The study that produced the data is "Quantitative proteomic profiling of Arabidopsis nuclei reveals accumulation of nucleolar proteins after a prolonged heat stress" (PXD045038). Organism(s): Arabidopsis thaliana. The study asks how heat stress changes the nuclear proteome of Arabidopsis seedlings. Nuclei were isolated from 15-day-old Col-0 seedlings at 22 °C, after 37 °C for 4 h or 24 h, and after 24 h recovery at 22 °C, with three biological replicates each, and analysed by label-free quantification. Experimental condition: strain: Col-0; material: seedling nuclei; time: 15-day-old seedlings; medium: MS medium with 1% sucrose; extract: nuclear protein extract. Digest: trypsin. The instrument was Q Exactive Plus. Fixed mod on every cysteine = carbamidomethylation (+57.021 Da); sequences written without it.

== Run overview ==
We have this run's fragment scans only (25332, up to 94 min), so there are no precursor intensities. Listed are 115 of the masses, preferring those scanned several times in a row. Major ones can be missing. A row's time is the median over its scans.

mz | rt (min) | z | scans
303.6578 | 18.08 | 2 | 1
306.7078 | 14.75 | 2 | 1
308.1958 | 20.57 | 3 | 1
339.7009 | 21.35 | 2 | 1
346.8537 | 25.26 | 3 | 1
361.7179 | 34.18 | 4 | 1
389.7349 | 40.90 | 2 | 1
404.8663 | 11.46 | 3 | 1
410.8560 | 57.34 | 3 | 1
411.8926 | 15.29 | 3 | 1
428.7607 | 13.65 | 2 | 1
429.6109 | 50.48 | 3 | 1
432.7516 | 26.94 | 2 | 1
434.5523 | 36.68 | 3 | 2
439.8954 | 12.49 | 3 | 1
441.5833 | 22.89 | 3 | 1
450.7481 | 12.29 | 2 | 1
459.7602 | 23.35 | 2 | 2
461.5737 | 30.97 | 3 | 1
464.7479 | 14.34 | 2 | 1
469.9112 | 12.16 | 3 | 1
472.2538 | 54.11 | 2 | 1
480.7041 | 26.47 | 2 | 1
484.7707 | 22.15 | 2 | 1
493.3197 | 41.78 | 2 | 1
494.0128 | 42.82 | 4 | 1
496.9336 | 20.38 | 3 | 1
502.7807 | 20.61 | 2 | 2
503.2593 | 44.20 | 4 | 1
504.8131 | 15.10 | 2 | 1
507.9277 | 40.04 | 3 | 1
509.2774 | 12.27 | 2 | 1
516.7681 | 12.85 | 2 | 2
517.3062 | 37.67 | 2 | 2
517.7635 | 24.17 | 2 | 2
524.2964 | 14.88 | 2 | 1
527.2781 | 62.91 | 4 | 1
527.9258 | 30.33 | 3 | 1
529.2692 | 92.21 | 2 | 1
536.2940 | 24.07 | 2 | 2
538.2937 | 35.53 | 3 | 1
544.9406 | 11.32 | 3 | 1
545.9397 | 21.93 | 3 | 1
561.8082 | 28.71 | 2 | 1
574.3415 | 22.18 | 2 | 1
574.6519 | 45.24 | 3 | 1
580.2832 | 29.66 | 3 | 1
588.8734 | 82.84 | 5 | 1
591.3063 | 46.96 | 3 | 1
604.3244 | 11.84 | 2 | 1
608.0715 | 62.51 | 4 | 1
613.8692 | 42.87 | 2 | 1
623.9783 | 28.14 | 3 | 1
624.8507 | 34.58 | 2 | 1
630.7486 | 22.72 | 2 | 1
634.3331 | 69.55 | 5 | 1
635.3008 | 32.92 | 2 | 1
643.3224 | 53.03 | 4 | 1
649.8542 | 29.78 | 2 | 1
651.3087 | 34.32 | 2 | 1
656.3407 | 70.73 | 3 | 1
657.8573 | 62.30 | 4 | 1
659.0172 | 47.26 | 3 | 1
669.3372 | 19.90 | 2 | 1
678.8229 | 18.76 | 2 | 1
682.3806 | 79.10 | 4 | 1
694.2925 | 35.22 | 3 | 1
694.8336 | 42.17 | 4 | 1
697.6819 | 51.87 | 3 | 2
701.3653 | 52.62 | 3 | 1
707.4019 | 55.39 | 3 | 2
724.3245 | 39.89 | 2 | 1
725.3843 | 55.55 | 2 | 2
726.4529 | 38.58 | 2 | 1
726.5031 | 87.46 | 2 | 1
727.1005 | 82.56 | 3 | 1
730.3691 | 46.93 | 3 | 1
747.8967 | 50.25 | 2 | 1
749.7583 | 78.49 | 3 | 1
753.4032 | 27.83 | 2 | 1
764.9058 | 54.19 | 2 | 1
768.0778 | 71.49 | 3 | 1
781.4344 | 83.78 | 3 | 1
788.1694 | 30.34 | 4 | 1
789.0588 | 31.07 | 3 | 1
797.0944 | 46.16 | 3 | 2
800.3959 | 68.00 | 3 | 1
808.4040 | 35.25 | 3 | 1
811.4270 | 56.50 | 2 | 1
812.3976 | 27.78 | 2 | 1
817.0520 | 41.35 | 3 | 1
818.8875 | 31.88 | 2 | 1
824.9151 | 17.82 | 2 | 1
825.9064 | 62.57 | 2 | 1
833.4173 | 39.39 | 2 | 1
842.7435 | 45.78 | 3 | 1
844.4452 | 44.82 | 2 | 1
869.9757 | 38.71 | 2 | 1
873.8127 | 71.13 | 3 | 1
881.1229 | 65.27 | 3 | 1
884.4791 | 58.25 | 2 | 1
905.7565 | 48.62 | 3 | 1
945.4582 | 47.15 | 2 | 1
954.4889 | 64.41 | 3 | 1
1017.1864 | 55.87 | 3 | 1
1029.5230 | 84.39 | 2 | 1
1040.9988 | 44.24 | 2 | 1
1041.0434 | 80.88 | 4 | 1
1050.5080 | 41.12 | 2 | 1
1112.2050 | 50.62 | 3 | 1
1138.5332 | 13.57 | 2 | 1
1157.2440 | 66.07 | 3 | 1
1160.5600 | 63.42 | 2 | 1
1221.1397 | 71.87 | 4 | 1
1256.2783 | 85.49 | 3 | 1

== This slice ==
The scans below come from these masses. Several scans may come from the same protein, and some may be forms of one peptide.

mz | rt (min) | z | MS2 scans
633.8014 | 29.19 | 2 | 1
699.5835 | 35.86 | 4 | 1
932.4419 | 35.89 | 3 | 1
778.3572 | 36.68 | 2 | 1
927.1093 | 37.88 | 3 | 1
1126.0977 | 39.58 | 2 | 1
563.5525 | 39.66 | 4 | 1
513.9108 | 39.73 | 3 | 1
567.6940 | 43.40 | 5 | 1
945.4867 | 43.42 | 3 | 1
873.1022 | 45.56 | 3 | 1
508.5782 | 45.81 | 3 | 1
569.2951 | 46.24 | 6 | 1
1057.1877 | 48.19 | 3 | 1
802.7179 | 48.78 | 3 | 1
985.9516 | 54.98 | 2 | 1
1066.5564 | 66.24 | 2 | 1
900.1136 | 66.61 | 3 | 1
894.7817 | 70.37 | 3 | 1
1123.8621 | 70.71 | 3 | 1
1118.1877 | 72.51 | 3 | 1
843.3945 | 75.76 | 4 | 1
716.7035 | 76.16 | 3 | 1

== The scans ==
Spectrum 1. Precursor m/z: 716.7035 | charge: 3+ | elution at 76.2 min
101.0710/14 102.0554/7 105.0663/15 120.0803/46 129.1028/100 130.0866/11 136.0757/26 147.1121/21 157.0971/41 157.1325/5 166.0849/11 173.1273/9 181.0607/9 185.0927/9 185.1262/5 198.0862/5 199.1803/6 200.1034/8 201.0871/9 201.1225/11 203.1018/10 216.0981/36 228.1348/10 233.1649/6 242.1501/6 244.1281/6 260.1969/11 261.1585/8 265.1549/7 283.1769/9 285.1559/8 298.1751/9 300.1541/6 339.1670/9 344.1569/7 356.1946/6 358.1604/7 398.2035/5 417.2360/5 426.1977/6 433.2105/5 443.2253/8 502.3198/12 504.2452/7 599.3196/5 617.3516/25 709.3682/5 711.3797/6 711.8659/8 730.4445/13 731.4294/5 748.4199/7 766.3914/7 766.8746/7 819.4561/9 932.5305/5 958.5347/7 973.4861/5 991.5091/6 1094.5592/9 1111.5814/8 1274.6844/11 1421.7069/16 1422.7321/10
Annotation: {"y1": 147.1121, "y2": 260.1969, "y4": 502.3198, "y5": 617.3516, "y6": 730.4445, "y8": 958.5347, "y9": 1111.5814, "y10": 1274.6844, "y11": 1421.7069, "y11++": 711.3797, "b2": 157.0971, "b3": 244.1281, "b5": 443.2253, "b7": 599.3196, "b14++": 766.3914, "y1-NH3": 130.0866, "y9-NH3": 1094.5592, "y12-NH3++": 766.8746, "b5-NH3": 426.1977, "b8-H2O": 709.3682, "a2": 129.1028, "int SQ-H2O": 198.0862, "int QA": 200.1034, "int SQ": 216.0981, "int VQ": 228.1348, "int GVQ": 285.1559, "int SQAG": 344.1569, "int QAGV": 356.1946, "int IDE": 358.1604, "immonium Q": 101.0710, "immonium E": 102.0554, "immonium F": 120.0803, "immonium Y": 136.0757}
Top candidate: GVSQAGVQFYH[Oxidation]DLIDELIK (prob. 90%)
Source protein: Beta-glucosidase 23 (BGLU23, Q9SR37)

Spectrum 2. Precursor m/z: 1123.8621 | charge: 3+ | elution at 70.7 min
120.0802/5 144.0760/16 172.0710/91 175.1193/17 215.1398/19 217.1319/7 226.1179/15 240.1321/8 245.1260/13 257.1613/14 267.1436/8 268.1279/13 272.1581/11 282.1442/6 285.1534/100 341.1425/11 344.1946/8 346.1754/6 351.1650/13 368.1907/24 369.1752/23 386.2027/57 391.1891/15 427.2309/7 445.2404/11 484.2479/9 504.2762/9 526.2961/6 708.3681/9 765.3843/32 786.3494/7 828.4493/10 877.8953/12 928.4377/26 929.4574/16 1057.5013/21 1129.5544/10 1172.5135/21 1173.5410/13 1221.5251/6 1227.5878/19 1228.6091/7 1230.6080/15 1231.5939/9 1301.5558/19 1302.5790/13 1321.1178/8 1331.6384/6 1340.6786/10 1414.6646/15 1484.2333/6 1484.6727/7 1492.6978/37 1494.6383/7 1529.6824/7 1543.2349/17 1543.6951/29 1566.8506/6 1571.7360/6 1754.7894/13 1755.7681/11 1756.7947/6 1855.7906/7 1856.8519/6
Annotation: {"y1": 175.1193, "y3": 391.1891, "y4": 504.2762, "y6": 708.3681, "y7": 765.3843, "y8": 928.4377, "y9": 1057.5013, "y10": 1172.5135, "y11": 1301.5558, "y12": 1414.6646, "y13": 1529.6824, "y15": 1754.7894, "y15++": 877.8953, "y22++": 1321.1178, "y25++": 1492.6978, "y26++": 1543.2349, "b2": 172.0710, "b3": 285.1534, "b4": 386.2027, "y6-NH3++": 346.1754, "b3-H2O": 267.1436, "b3-NH3": 268.1279, "b4-H2O": 368.1907, "b4-NH3": 369.1752, "a2": 144.0760, "a3": 257.1613, "int IT": 215.1398, "int PF-CO": 217.1319, "int PQ": 226.1179, "int PF": 245.1260, "int GIT": 272.1581, "int PQD": 341.1425, "int PFV": 344.1946, "int TPFV": 445.2404, "immonium F": 120.0802}
Top candidate: NGITPFVTVFHWDTPQDLEDEYGGFLSER (prob. 99%)
Source protein: Beta-glucosidase 23 (BGLU23, Q9SR37)

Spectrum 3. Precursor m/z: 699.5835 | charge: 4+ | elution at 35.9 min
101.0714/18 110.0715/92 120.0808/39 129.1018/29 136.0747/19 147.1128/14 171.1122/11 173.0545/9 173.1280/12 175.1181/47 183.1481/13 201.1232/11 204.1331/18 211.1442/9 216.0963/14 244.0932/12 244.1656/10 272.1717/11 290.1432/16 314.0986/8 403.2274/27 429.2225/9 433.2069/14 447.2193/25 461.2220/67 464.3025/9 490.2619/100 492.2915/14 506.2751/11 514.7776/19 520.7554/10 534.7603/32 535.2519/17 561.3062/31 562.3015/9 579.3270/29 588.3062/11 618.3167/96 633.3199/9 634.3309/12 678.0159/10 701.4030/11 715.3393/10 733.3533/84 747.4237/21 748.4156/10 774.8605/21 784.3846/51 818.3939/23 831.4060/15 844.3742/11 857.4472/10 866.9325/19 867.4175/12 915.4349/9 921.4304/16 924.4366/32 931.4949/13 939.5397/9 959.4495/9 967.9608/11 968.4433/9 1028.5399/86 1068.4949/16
Annotation: {"y1": 175.1181, "y2": 290.1432, "y3": 403.2274, "y4": 490.2619, "y5": 561.3062, "y6": 618.3167, "y7": 733.3533, "b2": 171.1122, "b5": 492.2915, "b6": 579.3270, "b8": 747.4237, "b14++": 774.8605, "b15++": 831.4060, "b16++": 866.9325, "b17++": 924.4366, "b18++": 967.9608, "y7-H2O": 715.3393, "y8-NH3": 844.3742, "b9-H2O": 931.4949, "b17-H2O++": 915.4349, "int DG": 173.0545, "int SI-CO": 173.1280, "int SI": 201.1232, "int SQ": 216.0963, "int QD": 244.0932, "immonium Q": 101.0714, "immonium H": 110.0715, "immonium F": 120.0808}
Top candidate: IGIAHSPAW[Oxidation]FEAHDLADSQDGASIDR (prob. 50%) or IGIAHSPAWFEAH[Oxidation]DLADSQDGASIDR (prob. 15%)
Source protein: Beta-glucosidase 23 (BGLU23, Q9SR37), if the peptide is right

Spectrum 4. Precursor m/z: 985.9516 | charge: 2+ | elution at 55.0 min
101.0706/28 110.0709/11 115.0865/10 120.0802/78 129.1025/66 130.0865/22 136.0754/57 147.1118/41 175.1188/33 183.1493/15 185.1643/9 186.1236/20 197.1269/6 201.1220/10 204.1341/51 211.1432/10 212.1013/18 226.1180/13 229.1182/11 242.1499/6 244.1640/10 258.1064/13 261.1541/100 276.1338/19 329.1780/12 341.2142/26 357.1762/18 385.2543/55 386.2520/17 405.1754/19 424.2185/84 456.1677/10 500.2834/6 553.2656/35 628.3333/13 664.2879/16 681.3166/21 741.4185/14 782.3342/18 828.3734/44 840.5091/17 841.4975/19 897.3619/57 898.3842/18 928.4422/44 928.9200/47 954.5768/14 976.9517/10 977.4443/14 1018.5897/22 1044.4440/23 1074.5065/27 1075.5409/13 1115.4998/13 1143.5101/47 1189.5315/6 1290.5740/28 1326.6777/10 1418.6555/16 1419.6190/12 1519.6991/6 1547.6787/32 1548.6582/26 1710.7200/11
Annotation: {"y1": 147.1118, "y2": 204.1341, "y3": 261.1541, "y4": 424.2185, "y5": 553.2656, "y6": 681.3166, "y7": 828.3734, "y9": 1074.5065, "y10": 1189.5315, "y15++": 928.4422, "b6": 782.3342, "b7": 897.3619, "b8": 1044.4440, "b9": 1143.5101, "b10": 1290.5740, "b11": 1418.6555, "b12": 1547.6787, "b13": 1710.7200, "y1-H2O": 129.1025, "y1-NH3": 130.0865, "y2-H2O": 186.1236, "y6-NH3": 664.2879, "prec-H2O++": 976.9517, "prec-NH3++": 977.4443, "int QE": 258.1064, "int FQ": 276.1338, "int FQE": 405.1754, "immonium Q": 101.0706, "immonium F": 120.0802, "immonium Y": 136.0754}
Top candidate: DFREYADFVFQEYGGK (prob. 99%)
Source protein: Beta-glucosidase 23 (BGLU23, Q9SR37)

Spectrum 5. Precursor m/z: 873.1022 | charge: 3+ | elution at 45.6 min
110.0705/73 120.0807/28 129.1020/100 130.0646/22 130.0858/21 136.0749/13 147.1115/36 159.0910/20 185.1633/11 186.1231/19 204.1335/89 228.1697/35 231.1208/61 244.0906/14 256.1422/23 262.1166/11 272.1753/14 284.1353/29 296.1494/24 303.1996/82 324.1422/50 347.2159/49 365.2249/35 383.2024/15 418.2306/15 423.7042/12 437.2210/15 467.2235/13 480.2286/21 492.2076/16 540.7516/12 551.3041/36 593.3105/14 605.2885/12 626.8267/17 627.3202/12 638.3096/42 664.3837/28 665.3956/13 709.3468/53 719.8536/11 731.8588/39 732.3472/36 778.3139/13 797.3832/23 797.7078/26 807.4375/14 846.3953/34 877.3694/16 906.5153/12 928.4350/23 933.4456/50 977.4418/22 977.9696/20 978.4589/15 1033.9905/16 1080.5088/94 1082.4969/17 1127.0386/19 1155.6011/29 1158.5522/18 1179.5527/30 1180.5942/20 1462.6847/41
Annotation: {"y1": 147.1115, "y2": 204.1335, "y3": 303.1996, "y4": 418.2306, "y6": 638.3096, "y7": 709.3468, "y8": 846.3953, "y8++": 423.7042, "y9": 933.4456, "y9++": 467.2235, "y10": 1080.5088, "y10++": 540.7516, "y11": 1179.5527, "y13": 1462.6847, "y13++": 731.8588, "y17++": 977.4418, "y18++": 1033.9905, "y19++": 1127.0386, "b2": 228.1697, "b3": 365.2249, "b4": 551.3041, "b5": 664.3837, "b9": 1155.6011, "b10++": 626.8267, "b11++": 719.8536, "y1-H2O": 129.1020, "y1-NH3": 130.0858, "y2-H2O": 186.1231, "b3-H2O": 347.2159, "int NE": 244.0906, "int PW-CO": 256.1422, "int FN": 262.1166, "int PW": 284.1353, "int HW-CO": 296.1494, "int HW": 324.1422, "int PWV": 383.2024, "int TFNE": 492.2076, "immonium H": 110.0705, "immonium F": 120.0807, "immonium Y": 136.0749, "immonium W": 159.0910}
Top candidate: VKHWITFNEPWVFSHAGYDVGK (prob. 99%)
Source protein: Beta-glucosidase 23 (BGLU23, Q9SR37)

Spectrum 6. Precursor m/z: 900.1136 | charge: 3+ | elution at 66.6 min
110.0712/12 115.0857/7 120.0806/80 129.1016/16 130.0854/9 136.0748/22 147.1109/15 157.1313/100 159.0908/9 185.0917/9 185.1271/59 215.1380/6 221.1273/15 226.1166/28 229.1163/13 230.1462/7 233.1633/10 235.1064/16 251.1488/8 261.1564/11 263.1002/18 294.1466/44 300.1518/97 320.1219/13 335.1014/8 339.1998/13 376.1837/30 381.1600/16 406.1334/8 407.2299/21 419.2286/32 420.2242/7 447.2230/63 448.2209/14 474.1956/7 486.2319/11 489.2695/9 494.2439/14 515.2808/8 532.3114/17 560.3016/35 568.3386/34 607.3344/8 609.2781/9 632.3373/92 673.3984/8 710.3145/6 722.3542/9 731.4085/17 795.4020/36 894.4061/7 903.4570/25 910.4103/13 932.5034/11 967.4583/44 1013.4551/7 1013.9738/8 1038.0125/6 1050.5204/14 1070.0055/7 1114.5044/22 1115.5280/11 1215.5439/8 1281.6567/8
Annotation: {"y1": 147.1109, "y2": 294.1466, "y3": 407.2299, "y5": 632.3373, "y6": 795.4020, "y7": 910.4103, "y8": 967.4583, "y9": 1114.5044, "y10": 1215.5439, "y17++": 1013.4551, "y18++": 1070.0055, "b2": 185.1271, "b3": 300.1518, "b4": 447.2230, "b5": 560.3016, "b6": 673.3984, "b11": 1281.6567, "y1-H2O": 129.1016, "y1-NH3": 130.0854, "y2-CH4SO": 230.1462, "y5-CH4SO": 568.3386, "y6-CH4SO": 731.4085, "y8-CH4SO": 903.4570, "y9-CH4SO": 1050.5204, "y18-CH4SO++": 1038.0125, "a2": 157.1313, "a4": 419.2286, "a5": 532.3114, "int PQ": 226.1166, "int LD": 229.1163, "int FI-CO": 233.1633, "int DF-CO": 235.1064, "int HL": 251.1488, "int FI": 261.1564, "int DF": 263.1002, "int FGD": 320.1219, "int PQI": 339.1998, "int LDF": 376.1837, "int PQIM[Oxidation]": 486.2319, "int LDFI": 489.2695, "int LGWH": 494.2439, "immonium H": 110.0712, "immonium F": 120.0806, "immonium Y": 136.0748, "immonium W": 159.0908}
Top candidate: ALDFILGWHLDTTTFGDYPQIM[Oxidation]K (prob. 99%)
Source protein: Beta-glucosidase 23 (BGLU23, Q9SR37)

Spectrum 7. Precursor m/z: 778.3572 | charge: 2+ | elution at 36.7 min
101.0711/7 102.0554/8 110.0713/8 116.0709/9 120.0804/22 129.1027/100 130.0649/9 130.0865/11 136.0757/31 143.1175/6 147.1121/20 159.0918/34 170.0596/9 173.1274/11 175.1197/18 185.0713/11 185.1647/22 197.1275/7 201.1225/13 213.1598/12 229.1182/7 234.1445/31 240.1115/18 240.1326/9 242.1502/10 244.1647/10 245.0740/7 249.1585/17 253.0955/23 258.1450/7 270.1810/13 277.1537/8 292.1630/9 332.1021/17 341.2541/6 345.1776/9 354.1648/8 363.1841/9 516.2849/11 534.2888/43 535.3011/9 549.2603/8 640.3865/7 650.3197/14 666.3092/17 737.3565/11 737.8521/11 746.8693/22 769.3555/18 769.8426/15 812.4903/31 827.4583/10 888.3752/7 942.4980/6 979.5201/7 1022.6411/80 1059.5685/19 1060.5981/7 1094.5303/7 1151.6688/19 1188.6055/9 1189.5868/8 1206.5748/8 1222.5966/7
Annotation: {"y1": 147.1121, "y2": 234.1445, "y3": 363.1841, "y5": 666.3092, "y8": 979.5201, "y9": 1094.5303, "y10": 1222.5966, "y1-H2O": 129.1027, "y1-NH3": 130.0865, "y3-H2O": 345.1776, "prec-H2O++": 769.3555, "prec-NH3++": 769.8426, "immonium Q": 101.0711, "immonium E": 102.0554, "immonium W": 159.0918}
Top candidate: WM[Oxidation]QDSLITW[Oxidation]ESK (prob. 40%) or W[Oxidation]MQDSLITW[Oxidation]ESK (prob. 15%)
Source protein: Beta-glucosidase 23 (BGLU23, Q9SR37), if the peptide is right

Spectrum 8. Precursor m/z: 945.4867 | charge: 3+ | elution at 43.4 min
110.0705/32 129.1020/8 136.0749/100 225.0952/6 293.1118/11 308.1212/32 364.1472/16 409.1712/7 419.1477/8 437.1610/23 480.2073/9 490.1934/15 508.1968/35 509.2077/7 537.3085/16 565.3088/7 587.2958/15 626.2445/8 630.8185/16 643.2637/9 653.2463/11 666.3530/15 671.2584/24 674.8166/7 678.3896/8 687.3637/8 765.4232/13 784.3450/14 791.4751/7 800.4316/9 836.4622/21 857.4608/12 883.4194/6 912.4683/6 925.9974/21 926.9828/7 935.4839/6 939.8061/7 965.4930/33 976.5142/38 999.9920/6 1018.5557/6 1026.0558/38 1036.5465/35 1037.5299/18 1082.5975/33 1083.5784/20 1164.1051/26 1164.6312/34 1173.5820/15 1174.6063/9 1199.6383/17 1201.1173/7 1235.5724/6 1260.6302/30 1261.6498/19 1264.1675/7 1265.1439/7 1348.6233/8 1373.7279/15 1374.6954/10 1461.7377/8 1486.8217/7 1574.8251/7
Annotation: {"y4": 537.3085, "y5": 666.3530, "y6": 765.4232, "y7": 836.4622, "y8": 965.4930, "y9": 1036.5465, "y10": 1173.5820, "y10++": 587.2958, "y11": 1260.6302, "y11++": 630.8185, "y12": 1373.7279, "y12++": 687.3637, "y13": 1486.8217, "y14++": 800.4316, "y15++": 857.4608, "y16++": 925.9974, "y17++": 976.5142, "y18++": 1026.0558, "y19++": 1082.5975, "y21++": 1199.6383, "y22++": 1264.1675, "b3": 308.1212, "b4": 437.1610, "b5": 508.1968, "b6": 671.2584, "b7": 784.3450, "b8": 883.4194, "b11": 1235.5724, "b13": 1461.7377, "b14": 1574.8251, "b17++": 935.4839, "b18++": 999.9920, "y1-H2O": 129.1020, "b5-H2O": 490.1934, "b6-H2O": 653.2463, "b17-NH3++": 926.9828, "a4": 409.1712, "a5": 480.2073, "prec-NH3+++": 939.8061, "int YE": 293.1118, "int YEA": 364.1472, "immonium H": 110.0705, "immonium Y": 136.0749}
Top candidate: SGYEAYLVTHNLLISHAEAVEAYRK (prob. 99%)
Source protein: Beta-glucosidase 23 (BGLU23, Q9SR37)

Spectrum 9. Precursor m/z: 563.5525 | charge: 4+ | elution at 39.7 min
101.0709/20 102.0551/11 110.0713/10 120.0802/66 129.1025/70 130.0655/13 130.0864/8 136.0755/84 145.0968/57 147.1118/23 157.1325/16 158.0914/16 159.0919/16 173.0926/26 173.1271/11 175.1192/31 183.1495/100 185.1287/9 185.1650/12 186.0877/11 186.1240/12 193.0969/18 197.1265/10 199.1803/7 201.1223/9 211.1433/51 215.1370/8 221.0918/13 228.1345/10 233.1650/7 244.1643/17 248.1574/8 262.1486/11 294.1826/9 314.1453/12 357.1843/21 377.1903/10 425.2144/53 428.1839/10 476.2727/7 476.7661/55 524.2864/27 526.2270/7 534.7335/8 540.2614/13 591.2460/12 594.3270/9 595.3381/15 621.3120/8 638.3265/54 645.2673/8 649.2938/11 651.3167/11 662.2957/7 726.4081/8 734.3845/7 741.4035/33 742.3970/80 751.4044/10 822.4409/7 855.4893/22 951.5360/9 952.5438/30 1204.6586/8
Annotation: {"y1": 175.1192, "y2": 262.1486, "y3": 425.2144, "y4": 524.2864, "y5": 638.3265, "y6": 751.4044, "y7": 822.4409, "y11": 1204.6586, "b2": 186.0877, "b3": 314.1453, "b4": 428.1839, "b5": 591.2460, "b6": 662.2957, "y6-NH3": 734.3845, "y11-NH3++": 594.3270, "b6-NH3": 645.2673, "a2": 158.0914, "immonium Q": 101.0709, "immonium Y": 136.0755}
Top candidate: NAQNYAIGSKPLTAALNVYSR (prob. 99%)
Source protein: Beta-glucosidase 23 (BGLU23, Q9SR37)

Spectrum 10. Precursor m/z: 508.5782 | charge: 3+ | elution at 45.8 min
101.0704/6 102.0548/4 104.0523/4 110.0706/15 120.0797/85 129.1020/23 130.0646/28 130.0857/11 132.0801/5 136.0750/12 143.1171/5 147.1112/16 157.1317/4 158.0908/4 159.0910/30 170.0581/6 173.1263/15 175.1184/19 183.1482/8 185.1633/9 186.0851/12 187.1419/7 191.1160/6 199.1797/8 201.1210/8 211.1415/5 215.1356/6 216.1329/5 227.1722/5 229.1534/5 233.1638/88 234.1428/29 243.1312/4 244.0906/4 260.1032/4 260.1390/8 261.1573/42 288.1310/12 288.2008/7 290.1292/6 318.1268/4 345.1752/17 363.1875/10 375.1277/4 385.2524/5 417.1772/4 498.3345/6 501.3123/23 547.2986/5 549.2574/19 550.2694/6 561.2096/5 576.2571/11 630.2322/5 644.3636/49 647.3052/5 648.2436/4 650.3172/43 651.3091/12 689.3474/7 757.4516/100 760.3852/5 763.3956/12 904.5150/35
Annotation: {"y1": 147.1112, "y2": 234.1428, "y3": 363.1875, "y4": 549.2574, "y5": 650.3172, "y6": 763.3956, "b2": 318.1268, "b4": 561.2096, "b5": 648.2436, "y1-H2O": 129.1020, "y1-NH3": 130.0857, "y2-H2O": 216.1329, "y3-H2O": 345.1752, "b5-H2O": 630.2322, "a2": 290.1292, "int TWE": 417.1772, "immonium Q": 101.0704, "immonium E": 102.0548, "immonium M": 104.0523, "immonium W": 159.0910}
Top candidate: WMQDSLITWESK (prob. 99%)
Source protein: Beta-glucosidase 23 (BGLU23, Q9SR37)

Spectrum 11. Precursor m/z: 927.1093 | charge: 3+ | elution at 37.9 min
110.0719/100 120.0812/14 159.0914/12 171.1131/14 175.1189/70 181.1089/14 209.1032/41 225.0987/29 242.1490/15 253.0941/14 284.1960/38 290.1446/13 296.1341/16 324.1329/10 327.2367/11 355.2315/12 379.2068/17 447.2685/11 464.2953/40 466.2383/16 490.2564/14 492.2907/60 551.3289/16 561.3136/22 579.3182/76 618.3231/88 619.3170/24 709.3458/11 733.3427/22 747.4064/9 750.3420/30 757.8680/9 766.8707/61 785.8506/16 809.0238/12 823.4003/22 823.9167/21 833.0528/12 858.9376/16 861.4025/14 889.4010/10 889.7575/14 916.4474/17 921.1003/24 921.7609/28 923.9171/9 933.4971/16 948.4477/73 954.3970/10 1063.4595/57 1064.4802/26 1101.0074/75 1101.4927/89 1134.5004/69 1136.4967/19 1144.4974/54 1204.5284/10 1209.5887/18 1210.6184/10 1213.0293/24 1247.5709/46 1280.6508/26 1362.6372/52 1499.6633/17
Annotation: {"y1": 175.1189, "y2": 290.1446, "y4": 490.2564, "y6": 618.3231, "y7": 733.3427, "y8": 861.4025, "y9": 948.4477, "y10": 1063.4595, "y11": 1134.5004, "y12": 1247.5709, "y13": 1362.6372, "y14": 1499.6633, "y14++": 750.3420, "y15++": 785.8506, "y17++": 923.9171, "y20++": 1101.0074, "y21++": 1144.4974, "y22++": 1213.0293, "b2": 171.1131, "b3": 284.1960, "b4": 355.2315, "b5": 492.2907, "b6": 579.3182, "b8": 747.4064, "b9": 933.4971, "b11": 1209.5887, "b12": 1280.6508, "b13++": 709.3458, "b14++": 766.8707, "b15++": 823.4003, "b16++": 858.9376, "b17++": 916.4474, "y22-NH3++": 1204.5284, "b6-H2O": 561.3136, "b14-H2O++": 757.8680, "b21-NH3++": 1101.4927, "a4": 327.2367, "a5": 464.2953, "a6": 551.3289, "prec-H2O+++": 921.1003, "int AH-CO": 181.1089, "int AH": 209.1032, "int HS": 225.0987, "int GIA": 242.1490, "int HD": 253.0941, "int AHS": 296.1341, "int GIAH": 379.2068, "immonium H": 110.0719, "immonium F": 120.0812, "immonium W": 159.0914}
Top candidate: IGIAHSPAWFEAHDLADSQDGASIDR (prob. 99%)
Source protein: Beta-glucosidase 23 (BGLU23, Q9SR37)

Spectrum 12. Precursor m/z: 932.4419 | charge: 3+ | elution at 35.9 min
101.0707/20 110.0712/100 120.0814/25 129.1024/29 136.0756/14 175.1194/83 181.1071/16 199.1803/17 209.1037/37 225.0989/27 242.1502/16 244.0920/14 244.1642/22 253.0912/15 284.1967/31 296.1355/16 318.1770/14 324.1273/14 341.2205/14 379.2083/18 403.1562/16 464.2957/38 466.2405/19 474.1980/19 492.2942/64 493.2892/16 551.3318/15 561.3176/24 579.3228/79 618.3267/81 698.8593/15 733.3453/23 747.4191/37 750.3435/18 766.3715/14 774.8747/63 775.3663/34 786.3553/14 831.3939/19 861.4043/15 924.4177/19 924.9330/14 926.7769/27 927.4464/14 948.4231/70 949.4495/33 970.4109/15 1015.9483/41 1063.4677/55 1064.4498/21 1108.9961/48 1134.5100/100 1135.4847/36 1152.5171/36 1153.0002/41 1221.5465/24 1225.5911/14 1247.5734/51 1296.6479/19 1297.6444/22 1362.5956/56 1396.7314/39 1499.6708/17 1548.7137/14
Relative to scan 11, this peptide measures about 16.00 Da heavier. Shared peaks include that scan's y6, y7, y8, y10, y11, y12, y14 and y14++. Moved by the same mass, divided by the ion's charge: scan 11's b11 to 1225.5911, b12 to 1296.6479, b14++ to 774.8747, b15++ to 831.3939, y20++ to 1108.9961.
Annotation: {"y1": 175.1194, "y6": 618.3267, "y7": 733.3453, "y8": 861.4043, "y9": 948.4231, "y10": 1063.4677, "y11": 1134.5100, "y12": 1247.5734, "y13": 1362.5956, "y14": 1499.6708, "y14++": 750.3435, "y20++": 1108.9961, "y21++": 1152.5171, "b3": 284.1967, "b5": 492.2942, "b6": 579.3228, "b8": 747.4191, "b11": 1225.5911, "b12": 1296.6479, "b14": 1548.7137, "b14++": 774.8747, "b15++": 831.3939, "y18-H2O++": 1015.9483, "b6-H2O": 561.3176, "b9-H2O++": 466.2405, "a5": 464.2957, "a6": 551.3318, "prec-NH3+++": 926.7769, "int AH-CO": 181.1071, "int AH": 209.1037, "int HS": 225.0989, "int GIA": 242.1502, "int QD": 244.0920, "int HD": 253.0912, "int AHS": 296.1355, "int AHD": 324.1273, "int GIAH": 379.2083, "immonium Q": 101.0707, "immonium H": 110.0712, "immonium F": 120.0814, "b12 13C": 1297.6444}
Top candidate: IGIAHSPAW[Oxidation]FEAHDLADSQDGASIDR (prob. 70%)
Source protein: Beta-glucosidase 23 (BGLU23, Q9SR37), if the peptide is right

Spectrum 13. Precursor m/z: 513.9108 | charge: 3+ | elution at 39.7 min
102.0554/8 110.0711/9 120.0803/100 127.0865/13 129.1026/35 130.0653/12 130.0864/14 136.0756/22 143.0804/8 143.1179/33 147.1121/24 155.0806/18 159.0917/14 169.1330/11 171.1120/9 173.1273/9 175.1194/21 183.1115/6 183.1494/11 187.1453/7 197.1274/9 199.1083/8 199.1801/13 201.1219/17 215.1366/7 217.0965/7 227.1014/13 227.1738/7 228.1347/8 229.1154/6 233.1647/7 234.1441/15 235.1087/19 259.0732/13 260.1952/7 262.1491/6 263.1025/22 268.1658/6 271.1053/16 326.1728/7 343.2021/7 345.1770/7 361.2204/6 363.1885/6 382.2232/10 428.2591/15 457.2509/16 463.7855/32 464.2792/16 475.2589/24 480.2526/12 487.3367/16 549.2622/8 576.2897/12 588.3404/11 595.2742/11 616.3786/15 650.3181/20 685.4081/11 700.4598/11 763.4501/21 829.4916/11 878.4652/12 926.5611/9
Relative to scan 10, this peptide measures about 16.00 Da heavier. The peaks in common include that scan's y1, y2, y3, y4 and y5.
Annotation: {"y1": 147.1121, "y2": 234.1441, "y3": 363.1885, "y4": 549.2622, "y5": 650.3181, "y1-H2O": 129.1026, "y1-NH3": 130.0864, "y3-H2O": 345.1770, "immonium E": 102.0554, "immonium W": 159.0917}
Top candidate: WM[Oxidation]QDSLITWESK (prob. 90%)
Source protein: Beta-glucosidase 23 (BGLU23, Q9SR37)

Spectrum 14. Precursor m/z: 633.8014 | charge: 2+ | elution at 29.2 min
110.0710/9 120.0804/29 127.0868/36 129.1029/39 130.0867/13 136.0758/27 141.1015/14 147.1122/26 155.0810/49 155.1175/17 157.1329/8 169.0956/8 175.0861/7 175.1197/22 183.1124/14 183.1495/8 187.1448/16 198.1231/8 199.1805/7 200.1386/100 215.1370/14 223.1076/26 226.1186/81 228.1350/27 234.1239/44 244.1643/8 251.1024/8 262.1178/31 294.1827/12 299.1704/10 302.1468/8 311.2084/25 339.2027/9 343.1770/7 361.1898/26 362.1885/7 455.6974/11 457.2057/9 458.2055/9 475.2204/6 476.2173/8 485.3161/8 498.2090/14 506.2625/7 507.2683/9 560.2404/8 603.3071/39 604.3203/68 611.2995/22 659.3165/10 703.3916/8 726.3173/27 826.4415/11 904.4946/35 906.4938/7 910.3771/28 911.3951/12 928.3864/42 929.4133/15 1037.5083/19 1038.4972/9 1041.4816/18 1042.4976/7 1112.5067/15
Annotation: {"y1": 175.1197, "y3": 498.2090, "y4": 611.2995, "y5": 726.3173, "y6": 928.3864, "y7": 1041.4816, "y8": 1112.5067, "b2": 155.0810, "b3": 226.1186, "b4": 339.2027, "y6-H2O": 910.3771, "y6-H2O++": 455.6974, "a2": 127.0868, "a3": 198.1231, "a4": 311.2084, "immonium Y": 136.0758}
Top candidate: GPALW[Oxidation]DIYCR (prob. 90%)
Source protein: Beta-glucosidase 23 (BGLU23, Q9SR37) (or a close relative)

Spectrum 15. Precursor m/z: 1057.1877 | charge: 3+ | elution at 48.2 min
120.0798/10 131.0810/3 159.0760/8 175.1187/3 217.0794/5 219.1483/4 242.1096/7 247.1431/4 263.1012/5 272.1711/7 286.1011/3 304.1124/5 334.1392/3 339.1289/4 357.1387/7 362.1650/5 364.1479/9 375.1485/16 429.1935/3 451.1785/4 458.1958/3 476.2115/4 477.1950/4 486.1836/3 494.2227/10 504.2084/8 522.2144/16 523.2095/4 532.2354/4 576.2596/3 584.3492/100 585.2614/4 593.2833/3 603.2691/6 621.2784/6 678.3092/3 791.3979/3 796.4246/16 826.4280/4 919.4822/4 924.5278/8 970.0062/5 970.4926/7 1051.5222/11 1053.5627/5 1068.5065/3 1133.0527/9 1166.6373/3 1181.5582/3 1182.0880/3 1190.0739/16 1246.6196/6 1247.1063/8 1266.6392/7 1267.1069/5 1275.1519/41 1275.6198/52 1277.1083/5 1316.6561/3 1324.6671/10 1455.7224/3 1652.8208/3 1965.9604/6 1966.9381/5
Annotation: {"y1": 175.1187, "y2": 272.1711, "y5": 584.3492, "y7": 796.4246, "y8": 924.5278, "y9": 1053.5627, "y10": 1166.6373, "y14++": 826.4280, "y16++": 919.4822, "y17++": 970.0062, "y18++": 1051.5222, "y19++": 1133.0527, "y20++": 1190.0739, "y21++": 1246.6196, "y22++": 1275.1519, "y23++": 1324.6671, "y25++": 1455.7224, "b2": 159.0760, "b4": 375.1485, "b5": 522.2144, "b6": 621.2784, "b7": 678.3092, "b8": 791.3979, "b10": 1068.5065, "y20-NH3++": 1181.5582, "y22-NH3++": 1266.6392, "b3-H2O": 242.1096, "b4-H2O": 357.1387, "b5-H2O": 504.2084, "b6-H2O": 603.2691, "a2": 131.0810, "a5": 494.2227, "int TD": 217.0794, "int FV-CO": 219.1483, "int FV": 247.1431, "int DF": 263.1012, "int STD-H2O": 286.1011, "int STD": 304.1124, "int TDF": 364.1479, "int STDF": 451.1785, "immonium F": 120.0798}
Top candidate: ASTDFVGLNYYTSVFSNHLEKPDPSKPR (prob. 99%)
Source protein: Beta-glucosidase 23 (BGLU23, Q9SR37)

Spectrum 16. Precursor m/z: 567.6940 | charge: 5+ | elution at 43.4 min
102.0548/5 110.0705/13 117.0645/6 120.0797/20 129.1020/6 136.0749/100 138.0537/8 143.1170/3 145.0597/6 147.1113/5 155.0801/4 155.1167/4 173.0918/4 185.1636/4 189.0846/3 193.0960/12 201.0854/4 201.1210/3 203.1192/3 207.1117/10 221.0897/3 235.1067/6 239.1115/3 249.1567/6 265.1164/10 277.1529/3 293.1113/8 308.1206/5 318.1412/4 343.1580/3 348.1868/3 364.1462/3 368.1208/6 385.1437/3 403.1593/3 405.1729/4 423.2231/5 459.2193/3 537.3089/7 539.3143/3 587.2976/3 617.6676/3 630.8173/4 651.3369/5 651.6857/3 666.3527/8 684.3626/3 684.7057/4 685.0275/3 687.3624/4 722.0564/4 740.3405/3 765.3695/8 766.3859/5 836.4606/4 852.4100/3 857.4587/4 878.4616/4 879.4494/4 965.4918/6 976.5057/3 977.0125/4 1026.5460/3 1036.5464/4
Same neutral mass as scan 8, in a different charge state and at about the same time. Recurring here: that scan's y7, y8, y9, y10++, y11++, y12++, y15++ and y17++.
Annotation: {"y1": 147.1113, "y4": 537.3089, "y5": 666.3527, "y7": 836.4606, "y8": 965.4918, "y9": 1036.5464, "y10++": 587.2976, "y11++": 630.8173, "y12++": 687.3624, "y15++": 857.4587, "y16+++": 617.6676, "y17++": 976.5057, "y17+++": 651.3369, "y18+++": 684.3626, "y19+++": 722.0564, "b2": 145.0597, "b3": 308.1206, "y1-H2O": 129.1020, "a2": 117.0645, "int EA-CO": 173.0918, "int GY-CO": 193.0960, "int EA": 201.0854, "int VT": 201.1210, "int AY-CO": 207.1117, "int GY": 221.0897, "int AY": 235.1067, "int TH": 239.1115, "int YL-CO": 249.1567, "int YE-CO": 265.1164, "int YL": 277.1529, "int YE": 293.1113, "int AYL": 348.1868, "int YEA": 364.1462, "immonium E": 102.0548, "immonium H": 110.0705, "immonium Y": 136.0749, "y17++ 13C": 977.0125}
Top candidate: SGYEAYLVTHNLLISHAEAVEAYRK (prob. 99%)
Source protein: Beta-glucosidase 23 (BGLU23, Q9SR37)

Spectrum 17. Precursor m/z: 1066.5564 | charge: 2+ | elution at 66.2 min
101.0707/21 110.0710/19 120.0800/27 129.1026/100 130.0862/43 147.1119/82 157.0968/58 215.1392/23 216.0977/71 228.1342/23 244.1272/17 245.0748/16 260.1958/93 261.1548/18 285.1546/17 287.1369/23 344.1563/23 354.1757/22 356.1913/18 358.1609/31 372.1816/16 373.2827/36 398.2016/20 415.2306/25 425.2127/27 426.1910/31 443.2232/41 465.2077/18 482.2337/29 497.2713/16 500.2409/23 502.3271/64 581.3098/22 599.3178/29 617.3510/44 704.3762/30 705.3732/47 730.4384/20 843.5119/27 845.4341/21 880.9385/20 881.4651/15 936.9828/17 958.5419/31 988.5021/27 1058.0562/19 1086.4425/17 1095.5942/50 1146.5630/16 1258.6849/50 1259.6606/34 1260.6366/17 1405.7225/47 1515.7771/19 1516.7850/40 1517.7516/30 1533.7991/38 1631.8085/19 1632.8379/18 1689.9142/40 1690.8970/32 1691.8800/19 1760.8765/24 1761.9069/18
Relative to scan 1, the neutral mass is about 15.99 Da lighter. Recurring here: that scan's b5, b7, y1, y2, y4, y5, y6 and y8. Moved by the same mass: scan 1's y9 to 1095.5942, y10 to 1258.6849, y11 to 1405.7225.
Annotation: {"y1": 147.1119, "y2": 260.1958, "y3": 373.2827, "y4": 502.3271, "y5": 617.3510, "y6": 730.4384, "y7": 843.5119, "y8": 958.5419, "y9": 1095.5942, "y10": 1258.6849, "y11": 1405.7225, "y12": 1533.7991, "y13": 1632.8379, "y14": 1689.9142, "y14++": 845.4341, "y17++": 988.5021, "b2": 157.0968, "b3": 244.1272, "b4": 372.1816, "b5": 443.2232, "b6": 500.2409, "b7": 599.3178, "b14": 1515.7771, "y1-NH3": 130.0862, "y12-NH3": 1516.7850, "b4-H2O": 354.1757, "b5-H2O": 425.2127, "b5-NH3": 426.1910, "b6-H2O": 482.2337, "b7-H2O": 581.3098, "a2": 129.1026, "a5": 415.2306, "prec-NH3++": 1058.0562, "int SQ": 216.0977, "int VQ": 228.1342, "int DE": 245.0748, "int GVQ": 285.1546, "int SQAG": 344.1563, "int QAGV": 356.1913, "int IDE": 358.1609, "immonium Q": 101.0707, "immonium H": 110.0710, "immonium F": 120.0800}
Top candidate: GVSQAGVQFYHDLIDELIK (prob. 99%)
Source protein: Beta-glucosidase 23 (BGLU23, Q9SR37)

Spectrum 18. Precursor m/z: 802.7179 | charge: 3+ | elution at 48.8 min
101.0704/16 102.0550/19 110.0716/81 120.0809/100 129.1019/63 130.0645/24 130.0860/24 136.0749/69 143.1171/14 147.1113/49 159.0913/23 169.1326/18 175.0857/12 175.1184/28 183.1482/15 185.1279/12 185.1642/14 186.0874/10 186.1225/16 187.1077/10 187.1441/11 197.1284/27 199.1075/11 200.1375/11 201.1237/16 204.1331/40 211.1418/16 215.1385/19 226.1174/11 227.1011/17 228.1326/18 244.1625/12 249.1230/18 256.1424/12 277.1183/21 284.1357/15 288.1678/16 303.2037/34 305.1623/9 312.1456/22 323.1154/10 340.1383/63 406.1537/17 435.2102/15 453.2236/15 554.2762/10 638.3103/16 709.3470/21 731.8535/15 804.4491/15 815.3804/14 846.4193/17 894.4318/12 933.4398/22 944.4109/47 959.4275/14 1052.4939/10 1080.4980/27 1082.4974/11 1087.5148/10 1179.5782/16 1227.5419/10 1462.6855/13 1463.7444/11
Relative to scan 5, the neutral mass is about 211.15 Da lighter. Recurring here: that scan's y3, y6, y7, y9, y10, y11, y13 and y13++. Shifted by that mass: scan 5's b5 to 453.2236 (b3 here).
Annotation: {"y1": 147.1113, "y2": 204.1331, "y3": 303.2037, "y6": 638.3103, "y7": 709.3470, "y8": 846.4193, "y9": 933.4398, "y10": 1080.4980, "y11": 1179.5782, "y13": 1462.6855, "y13++": 731.8535, "b2": 340.1383, "b3": 453.2236, "b4": 554.2762, "b6": 815.3804, "b7": 944.4109, "b9": 1227.5419, "y1-H2O": 129.1019, "y1-NH3": 130.0860, "y2-H2O": 186.1225, "y2-NH3": 187.1077, "b3-H2O": 435.2102, "a2": 312.1456, "int IT-CO": 187.1441, "int IT-H2O": 197.1284, "int EP-CO": 199.1075, "int IT": 215.1385, "int EP": 227.1011, "int TF": 249.1230, "int PW-CO": 256.1424, "int PW": 284.1357, "immonium E": 102.0550, "immonium H": 110.0716, "immonium F": 120.0809, "immonium Y": 136.0749, "immonium W": 159.0913}
Top candidate: HW[Oxidation]ITFNEPWVFSHAGYDVGK (prob. 60%) or H[Oxidation]WITFNEPWVFSHAGYDVGK (prob. 15%)
Source protein: Beta-glucosidase 23 (BGLU23, Q9SR37), if the peptide is right

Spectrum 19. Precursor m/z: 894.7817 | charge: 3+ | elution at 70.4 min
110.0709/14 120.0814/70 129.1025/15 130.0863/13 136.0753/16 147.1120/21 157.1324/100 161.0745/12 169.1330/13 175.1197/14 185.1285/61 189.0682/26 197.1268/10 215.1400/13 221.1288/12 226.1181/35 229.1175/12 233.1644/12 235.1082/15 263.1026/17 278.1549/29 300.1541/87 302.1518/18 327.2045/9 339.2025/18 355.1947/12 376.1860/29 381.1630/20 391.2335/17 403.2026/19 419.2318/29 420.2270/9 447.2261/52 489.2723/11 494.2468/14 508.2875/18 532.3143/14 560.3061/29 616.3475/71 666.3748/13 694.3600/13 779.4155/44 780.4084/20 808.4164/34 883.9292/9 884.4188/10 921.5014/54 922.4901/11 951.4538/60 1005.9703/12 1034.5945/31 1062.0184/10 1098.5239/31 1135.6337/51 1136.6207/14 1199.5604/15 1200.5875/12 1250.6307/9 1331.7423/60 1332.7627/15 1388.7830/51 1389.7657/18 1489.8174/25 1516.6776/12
Compared with scan 6, the neutral mass is about 16.00 Da lighter. Shared peaks include scan 6's b2, b3, b4, b5 and y1. Shifted by that mass: scan 6's y2 to 278.1549, y3 to 391.2335, y5 to 616.3475, y6 to 779.4155, y8 to 951.4538.
Annotation: {"y1": 147.1120, "y2": 278.1549, "y3": 391.2335, "y5": 616.3475, "y6": 779.4155, "y8": 951.4538, "y9": 1098.5239, "y10": 1199.5604, "y13": 1516.6776, "y15++": 883.9292, "y18++": 1062.0184, "b2": 185.1285, "b3": 300.1541, "b4": 447.2261, "b5": 560.3061, "y1-H2O": 129.1025, "y1-NH3": 130.0863, "a2": 157.1324, "a5": 532.3143, "int PQ": 226.1181, "int LD": 229.1175, "int DF-CO": 235.1082, "int DF": 263.1026, "int PQI": 339.2025, "int LDF": 376.1860, "int GWH": 381.1630, "int LDFI": 489.2723, "int LGWH": 494.2468, "immonium H": 110.0709, "immonium F": 120.0814, "immonium Y": 136.0753}
Top candidate: ALDFILGWHLDTTTFGDYPQIMK (prob. 99%)
Source protein: Beta-glucosidase 23 (BGLU23, Q9SR37)

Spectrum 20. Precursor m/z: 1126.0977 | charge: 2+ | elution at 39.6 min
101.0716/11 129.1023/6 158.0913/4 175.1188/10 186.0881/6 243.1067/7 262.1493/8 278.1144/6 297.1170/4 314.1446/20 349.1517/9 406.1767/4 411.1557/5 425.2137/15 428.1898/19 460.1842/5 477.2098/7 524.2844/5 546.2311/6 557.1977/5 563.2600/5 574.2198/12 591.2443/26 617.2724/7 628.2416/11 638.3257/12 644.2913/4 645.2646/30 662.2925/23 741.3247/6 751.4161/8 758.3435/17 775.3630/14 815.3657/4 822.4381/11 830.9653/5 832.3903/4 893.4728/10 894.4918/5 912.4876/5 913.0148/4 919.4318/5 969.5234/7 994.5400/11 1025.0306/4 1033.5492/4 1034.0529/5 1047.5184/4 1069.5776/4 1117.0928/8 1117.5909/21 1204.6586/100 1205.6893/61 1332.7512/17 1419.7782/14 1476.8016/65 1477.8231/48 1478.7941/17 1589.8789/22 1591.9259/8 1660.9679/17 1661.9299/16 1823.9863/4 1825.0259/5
Same neutral mass as scan 9, in a different charge state and at about the same time. Recurring here: that scan's y1, y2, y3, y4, y5, y6, y7 and y11.
Annotation: {"y1": 175.1188, "y2": 262.1493, "y3": 425.2137, "y4": 524.2844, "y5": 638.3257, "y6": 751.4161, "y7": 822.4381, "y8": 893.4728, "y9": 994.5400, "y11": 1204.6586, "y12": 1332.7512, "y13": 1419.7782, "y14": 1476.8016, "y15": 1589.8789, "y16": 1660.9679, "y16++": 830.9653, "y17": 1823.9863, "y17++": 912.4876, "y18++": 969.5234, "y19++": 1033.5492, "b2": 186.0881, "b3": 314.1446, "b4": 428.1898, "b5": 591.2443, "b6": 662.2925, "b7": 775.3630, "b8": 832.3903, "b9": 919.4318, "b10": 1047.5184, "y19-NH3++": 1025.0306, "b3-NH3": 297.1170, "b4-NH3": 411.1557, "b5-NH3": 574.2198, "b6-H2O": 644.2913, "b6-NH3": 645.2646, "b7-NH3": 758.3435, "b8-NH3": 815.3657, "a2": 158.0913, "prec-H2O++": 1117.0928, "prec-NH3++": 1117.5909, "int QN": 243.1067, "int NY": 278.1144, "int NYA": 349.1517, "int AQNY": 477.2098, "immonium Q": 101.0716, "y19++ 13C": 1034.0529}
Top candidate: NAQNYAIGSKPLTAALNVYSR (prob. 99%)
Source protein: Beta-glucosidase 23 (BGLU23, Q9SR37)

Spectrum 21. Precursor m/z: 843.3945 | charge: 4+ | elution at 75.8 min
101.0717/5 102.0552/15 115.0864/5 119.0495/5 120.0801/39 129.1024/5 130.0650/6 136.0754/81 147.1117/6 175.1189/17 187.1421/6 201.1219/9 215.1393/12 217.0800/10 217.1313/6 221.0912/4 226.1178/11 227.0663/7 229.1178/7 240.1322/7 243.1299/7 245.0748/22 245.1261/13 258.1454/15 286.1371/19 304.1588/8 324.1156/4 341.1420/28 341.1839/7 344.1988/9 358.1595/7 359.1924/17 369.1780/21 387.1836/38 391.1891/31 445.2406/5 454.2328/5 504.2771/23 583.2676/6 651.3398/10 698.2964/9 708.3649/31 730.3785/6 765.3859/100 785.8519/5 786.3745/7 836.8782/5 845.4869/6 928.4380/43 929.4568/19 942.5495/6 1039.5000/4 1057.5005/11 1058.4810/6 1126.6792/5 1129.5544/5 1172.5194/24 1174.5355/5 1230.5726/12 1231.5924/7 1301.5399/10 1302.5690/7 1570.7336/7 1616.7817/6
Against scan 2, this peptide measures about 0.98 Da heavier. The peaks in common include scan 2's y3, y4, y6, y7, y8, y9, y10 and y11. Shifted by that mass: scan 2's b3 to 286.1371, b4 to 387.1836.
Annotation: {"y1": 175.1189, "y2": 304.1588, "y3": 391.1891, "y4": 504.2771, "y5": 651.3398, "y6": 708.3649, "y7": 765.3859, "y8": 928.4380, "y9": 1057.5005, "y10": 1172.5194, "y11": 1301.5399, "b3": 286.1371, "b4": 387.1836, "b7": 730.3785, "b14": 1616.7817, "y9-H2O": 1039.5000, "b4-H2O": 369.1780, "a3": 258.1454, "a4": 359.1924, "int IT-CO": 187.1421, "int VT": 201.1219, "int IT": 215.1393, "int DT": 217.0800, "int PF-CO": 217.1313, "int YG": 221.0912, "int PQ": 226.1178, "int ED-H2O": 227.0663, "int DL": 229.1178, "int ED": 245.0748, "int PF": 245.1261, "int PQD": 341.1420, "int DLE": 358.1595, "int TPFV": 445.2406, "int PQDLE": 583.2676, "int PQDLED": 698.2964, "immonium Q": 101.0717, "immonium E": 102.0552, "immonium F": 120.0801, "immonium Y": 136.0754}
Top candidate: N[Deamidated]GITPFVTVFHWDTPQDLEDEYGGFLSER (prob. 95%)
Source protein: Beta-glucosidase 23 (BGLU23, Q9SR37)

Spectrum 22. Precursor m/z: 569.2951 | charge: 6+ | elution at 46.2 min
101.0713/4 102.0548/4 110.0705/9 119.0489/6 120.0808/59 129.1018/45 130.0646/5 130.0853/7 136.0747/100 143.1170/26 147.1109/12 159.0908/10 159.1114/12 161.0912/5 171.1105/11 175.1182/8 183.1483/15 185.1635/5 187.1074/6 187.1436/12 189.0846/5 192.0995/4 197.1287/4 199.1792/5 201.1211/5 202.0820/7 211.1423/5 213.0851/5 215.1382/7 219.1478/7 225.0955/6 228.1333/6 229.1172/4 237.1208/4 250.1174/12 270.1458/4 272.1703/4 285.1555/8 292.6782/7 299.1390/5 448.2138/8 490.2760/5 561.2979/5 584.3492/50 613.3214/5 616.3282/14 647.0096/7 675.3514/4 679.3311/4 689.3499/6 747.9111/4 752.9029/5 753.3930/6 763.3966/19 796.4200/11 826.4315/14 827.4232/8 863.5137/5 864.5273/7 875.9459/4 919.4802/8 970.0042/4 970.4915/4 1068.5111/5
Against scan 15, the neutral mass is about 241.19 Da heavier. The peaks in common include that scan's y1, y2, y5, y7, y14++ and y17++. Shifted by that mass: that scan's b4 to 616.3282 (b6 here), b5 to 763.3966 (b7 here), b7 to 919.4802 (b9 here).
Annotation: {"y1": 175.1182, "y2": 272.1703, "y5": 584.3492, "y5++": 292.6782, "y7": 796.4200, "y13++": 752.9029, "y14++": 826.4315, "y16+++": 613.3214, "y17++": 970.0042, "y17+++": 647.0096, "b6": 616.3282, "b7": 763.3966, "b9": 919.4802, "int GL-CO": 143.1170, "int SV-CO": 159.1114, "int ST-CO": 161.0912, "int GL": 171.1105, "int SV": 187.1074, "int ST": 189.0846, "int SN": 202.0820, "int PD": 213.0851, "int LN": 228.1333, "int GLN": 285.1555, "immonium E": 102.0548, "immonium H": 110.0705, "immonium F": 120.0808, "immonium Y": 136.0747}
Top candidate: LKASTDFVGLNYYTSVFSNHLEKPDPSKPR (prob. 90%)
Source protein: Beta-glucosidase 23 (BGLU23, Q9SR37)

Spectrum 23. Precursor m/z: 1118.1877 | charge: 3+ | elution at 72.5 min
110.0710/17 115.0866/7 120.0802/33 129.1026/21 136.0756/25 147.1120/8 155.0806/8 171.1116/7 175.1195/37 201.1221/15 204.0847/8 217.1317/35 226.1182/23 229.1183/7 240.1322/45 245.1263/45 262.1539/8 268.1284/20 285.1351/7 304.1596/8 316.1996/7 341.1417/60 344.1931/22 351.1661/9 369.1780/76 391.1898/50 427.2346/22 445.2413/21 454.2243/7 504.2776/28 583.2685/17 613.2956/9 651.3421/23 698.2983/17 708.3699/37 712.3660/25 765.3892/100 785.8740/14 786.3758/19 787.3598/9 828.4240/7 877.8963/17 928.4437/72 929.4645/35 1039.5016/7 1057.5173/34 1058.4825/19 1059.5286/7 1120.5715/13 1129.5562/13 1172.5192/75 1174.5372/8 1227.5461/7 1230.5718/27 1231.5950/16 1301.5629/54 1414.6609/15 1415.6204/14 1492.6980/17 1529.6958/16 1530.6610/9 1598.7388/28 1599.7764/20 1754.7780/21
Against scan 2, the neutral mass is about 17.02 Da lighter. The peaks in common include scan 2's y8, y10, y11, y12, y13, y15, y15++ and y25++. Moved by the same mass: scan 2's b3 to 268.1284, b4 to 369.1780.
Annotation: {"y1": 175.1195, "y2": 304.1596, "y3": 391.1898, "y4": 504.2776, "y5": 651.3421, "y6": 708.3699, "y7": 765.3892, "y8": 928.4437, "y10": 1172.5192, "y11": 1301.5629, "y12": 1414.6609, "y13": 1529.6958, "y15": 1754.7780, "y15++": 877.8963, "y25++": 1492.6980, "y27++": 1599.7764, "b3": 268.1284, "b4": 369.1780, "b6": 613.2956, "b7": 712.3660, "b14": 1598.7388, "y9-H2O": 1039.5016, "b4-H2O": 351.1661, "a3": 240.1322, "int GI": 171.1116, "int VT": 201.1221, "int PF-CO": 217.1317, "int PQ": 226.1182, "int DL": 229.1183, "int PF": 245.1263, "int FH": 285.1351, "int TPFV": 445.2413, "int PQDLE": 583.2685, "int PQDLED": 698.2983, "immonium H": 110.0710, "immonium F": 120.0802, "immonium Y": 136.0756}
Top candidate: N[Ammonia-loss]GITPFVTVFHWDTPQDLEDEYGGFLSER (prob. 70%)
Source protein: Beta-glucosidase 23 (BGLU23, Q9SR37), if the peptide is right

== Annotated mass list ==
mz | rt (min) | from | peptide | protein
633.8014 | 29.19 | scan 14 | GPALW[Oxidation]DIYCR | BGLU23 (or a close relative)
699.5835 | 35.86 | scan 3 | IGIAHSPAW[Oxidation]FEAHDLADSQDGASIDR (uncertain) | BGLU23, if the peptide is right
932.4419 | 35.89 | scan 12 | IGIAHSPAW[Oxidation]FEAHDLADSQDGASIDR (uncertain) | BGLU23, if the peptide is right
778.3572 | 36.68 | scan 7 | WM[Oxidation]QDSLITW[Oxidation]ESK (only a guess) | BGLU23, if the peptide is right
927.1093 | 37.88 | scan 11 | IGIAHSPAWFEAHDLADSQDGASIDR | BGLU23
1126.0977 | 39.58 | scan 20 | NAQNYAIGSKPLTAALNVYSR | BGLU23
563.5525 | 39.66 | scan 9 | NAQNYAIGSKPLTAALNVYSR | BGLU23
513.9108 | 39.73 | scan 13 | WM[Oxidation]QDSLITWESK | BGLU23
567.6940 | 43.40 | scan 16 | SGYEAYLVTHNLLISHAEAVEAYRK | BGLU23
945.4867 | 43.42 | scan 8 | SGYEAYLVTHNLLISHAEAVEAYRK | BGLU23
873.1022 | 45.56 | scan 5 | VKHWITFNEPWVFSHAGYDVGK | BGLU23
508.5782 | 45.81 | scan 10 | WMQDSLITWESK | BGLU23
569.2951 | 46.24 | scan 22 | LKASTDFVGLNYYTSVFSNHLEKPDPSKPR | BGLU23
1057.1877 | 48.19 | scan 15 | ASTDFVGLNYYTSVFSNHLEKPDPSKPR | BGLU23
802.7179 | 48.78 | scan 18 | HW[Oxidation]ITFNEPWVFSHAGYDVGK (uncertain) | BGLU23, if the peptide is right
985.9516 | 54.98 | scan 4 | DFREYADFVFQEYGGK | BGLU23
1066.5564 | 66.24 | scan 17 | GVSQAGVQFYHDLIDELIK | BGLU23
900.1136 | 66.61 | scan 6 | ALDFILGWHLDTTTFGDYPQIM[Oxidation]K | BGLU23
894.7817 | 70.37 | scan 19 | ALDFILGWHLDTTTFGDYPQIMK | BGLU23
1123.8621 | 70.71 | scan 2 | NGITPFVTVFHWDTPQDLEDEYGGFLSER | BGLU23
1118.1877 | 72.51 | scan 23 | N[Ammonia-loss]GITPFVTVFHWDTPQDLEDEYGGFLSER (uncertain) | BGLU23, if the peptide is right
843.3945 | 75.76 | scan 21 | N[Deamidated]GITPFVTVFHWDTPQDLEDEYGGFLSER | BGLU23
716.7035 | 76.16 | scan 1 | GVSQAGVQFYH[Oxidation]DLIDELIK | BGLU23

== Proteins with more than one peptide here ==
- Scans 1, 2, 4, 5, 6, 8, 9, 10, 11, 13, 14, 15, 16, 17, 19, 20, 21 and 22: 12 peptides of Beta-glucosidase 23 (BGLU23, Q9SR37). These scans cover residues 65-74, 128-175, 179-216, 235-259, 268-316 and 334-396 of its 524 residues. 1 of the peptides could also come from a close relative. Scans 3, 7, 12, 18 and 23 may belong here too.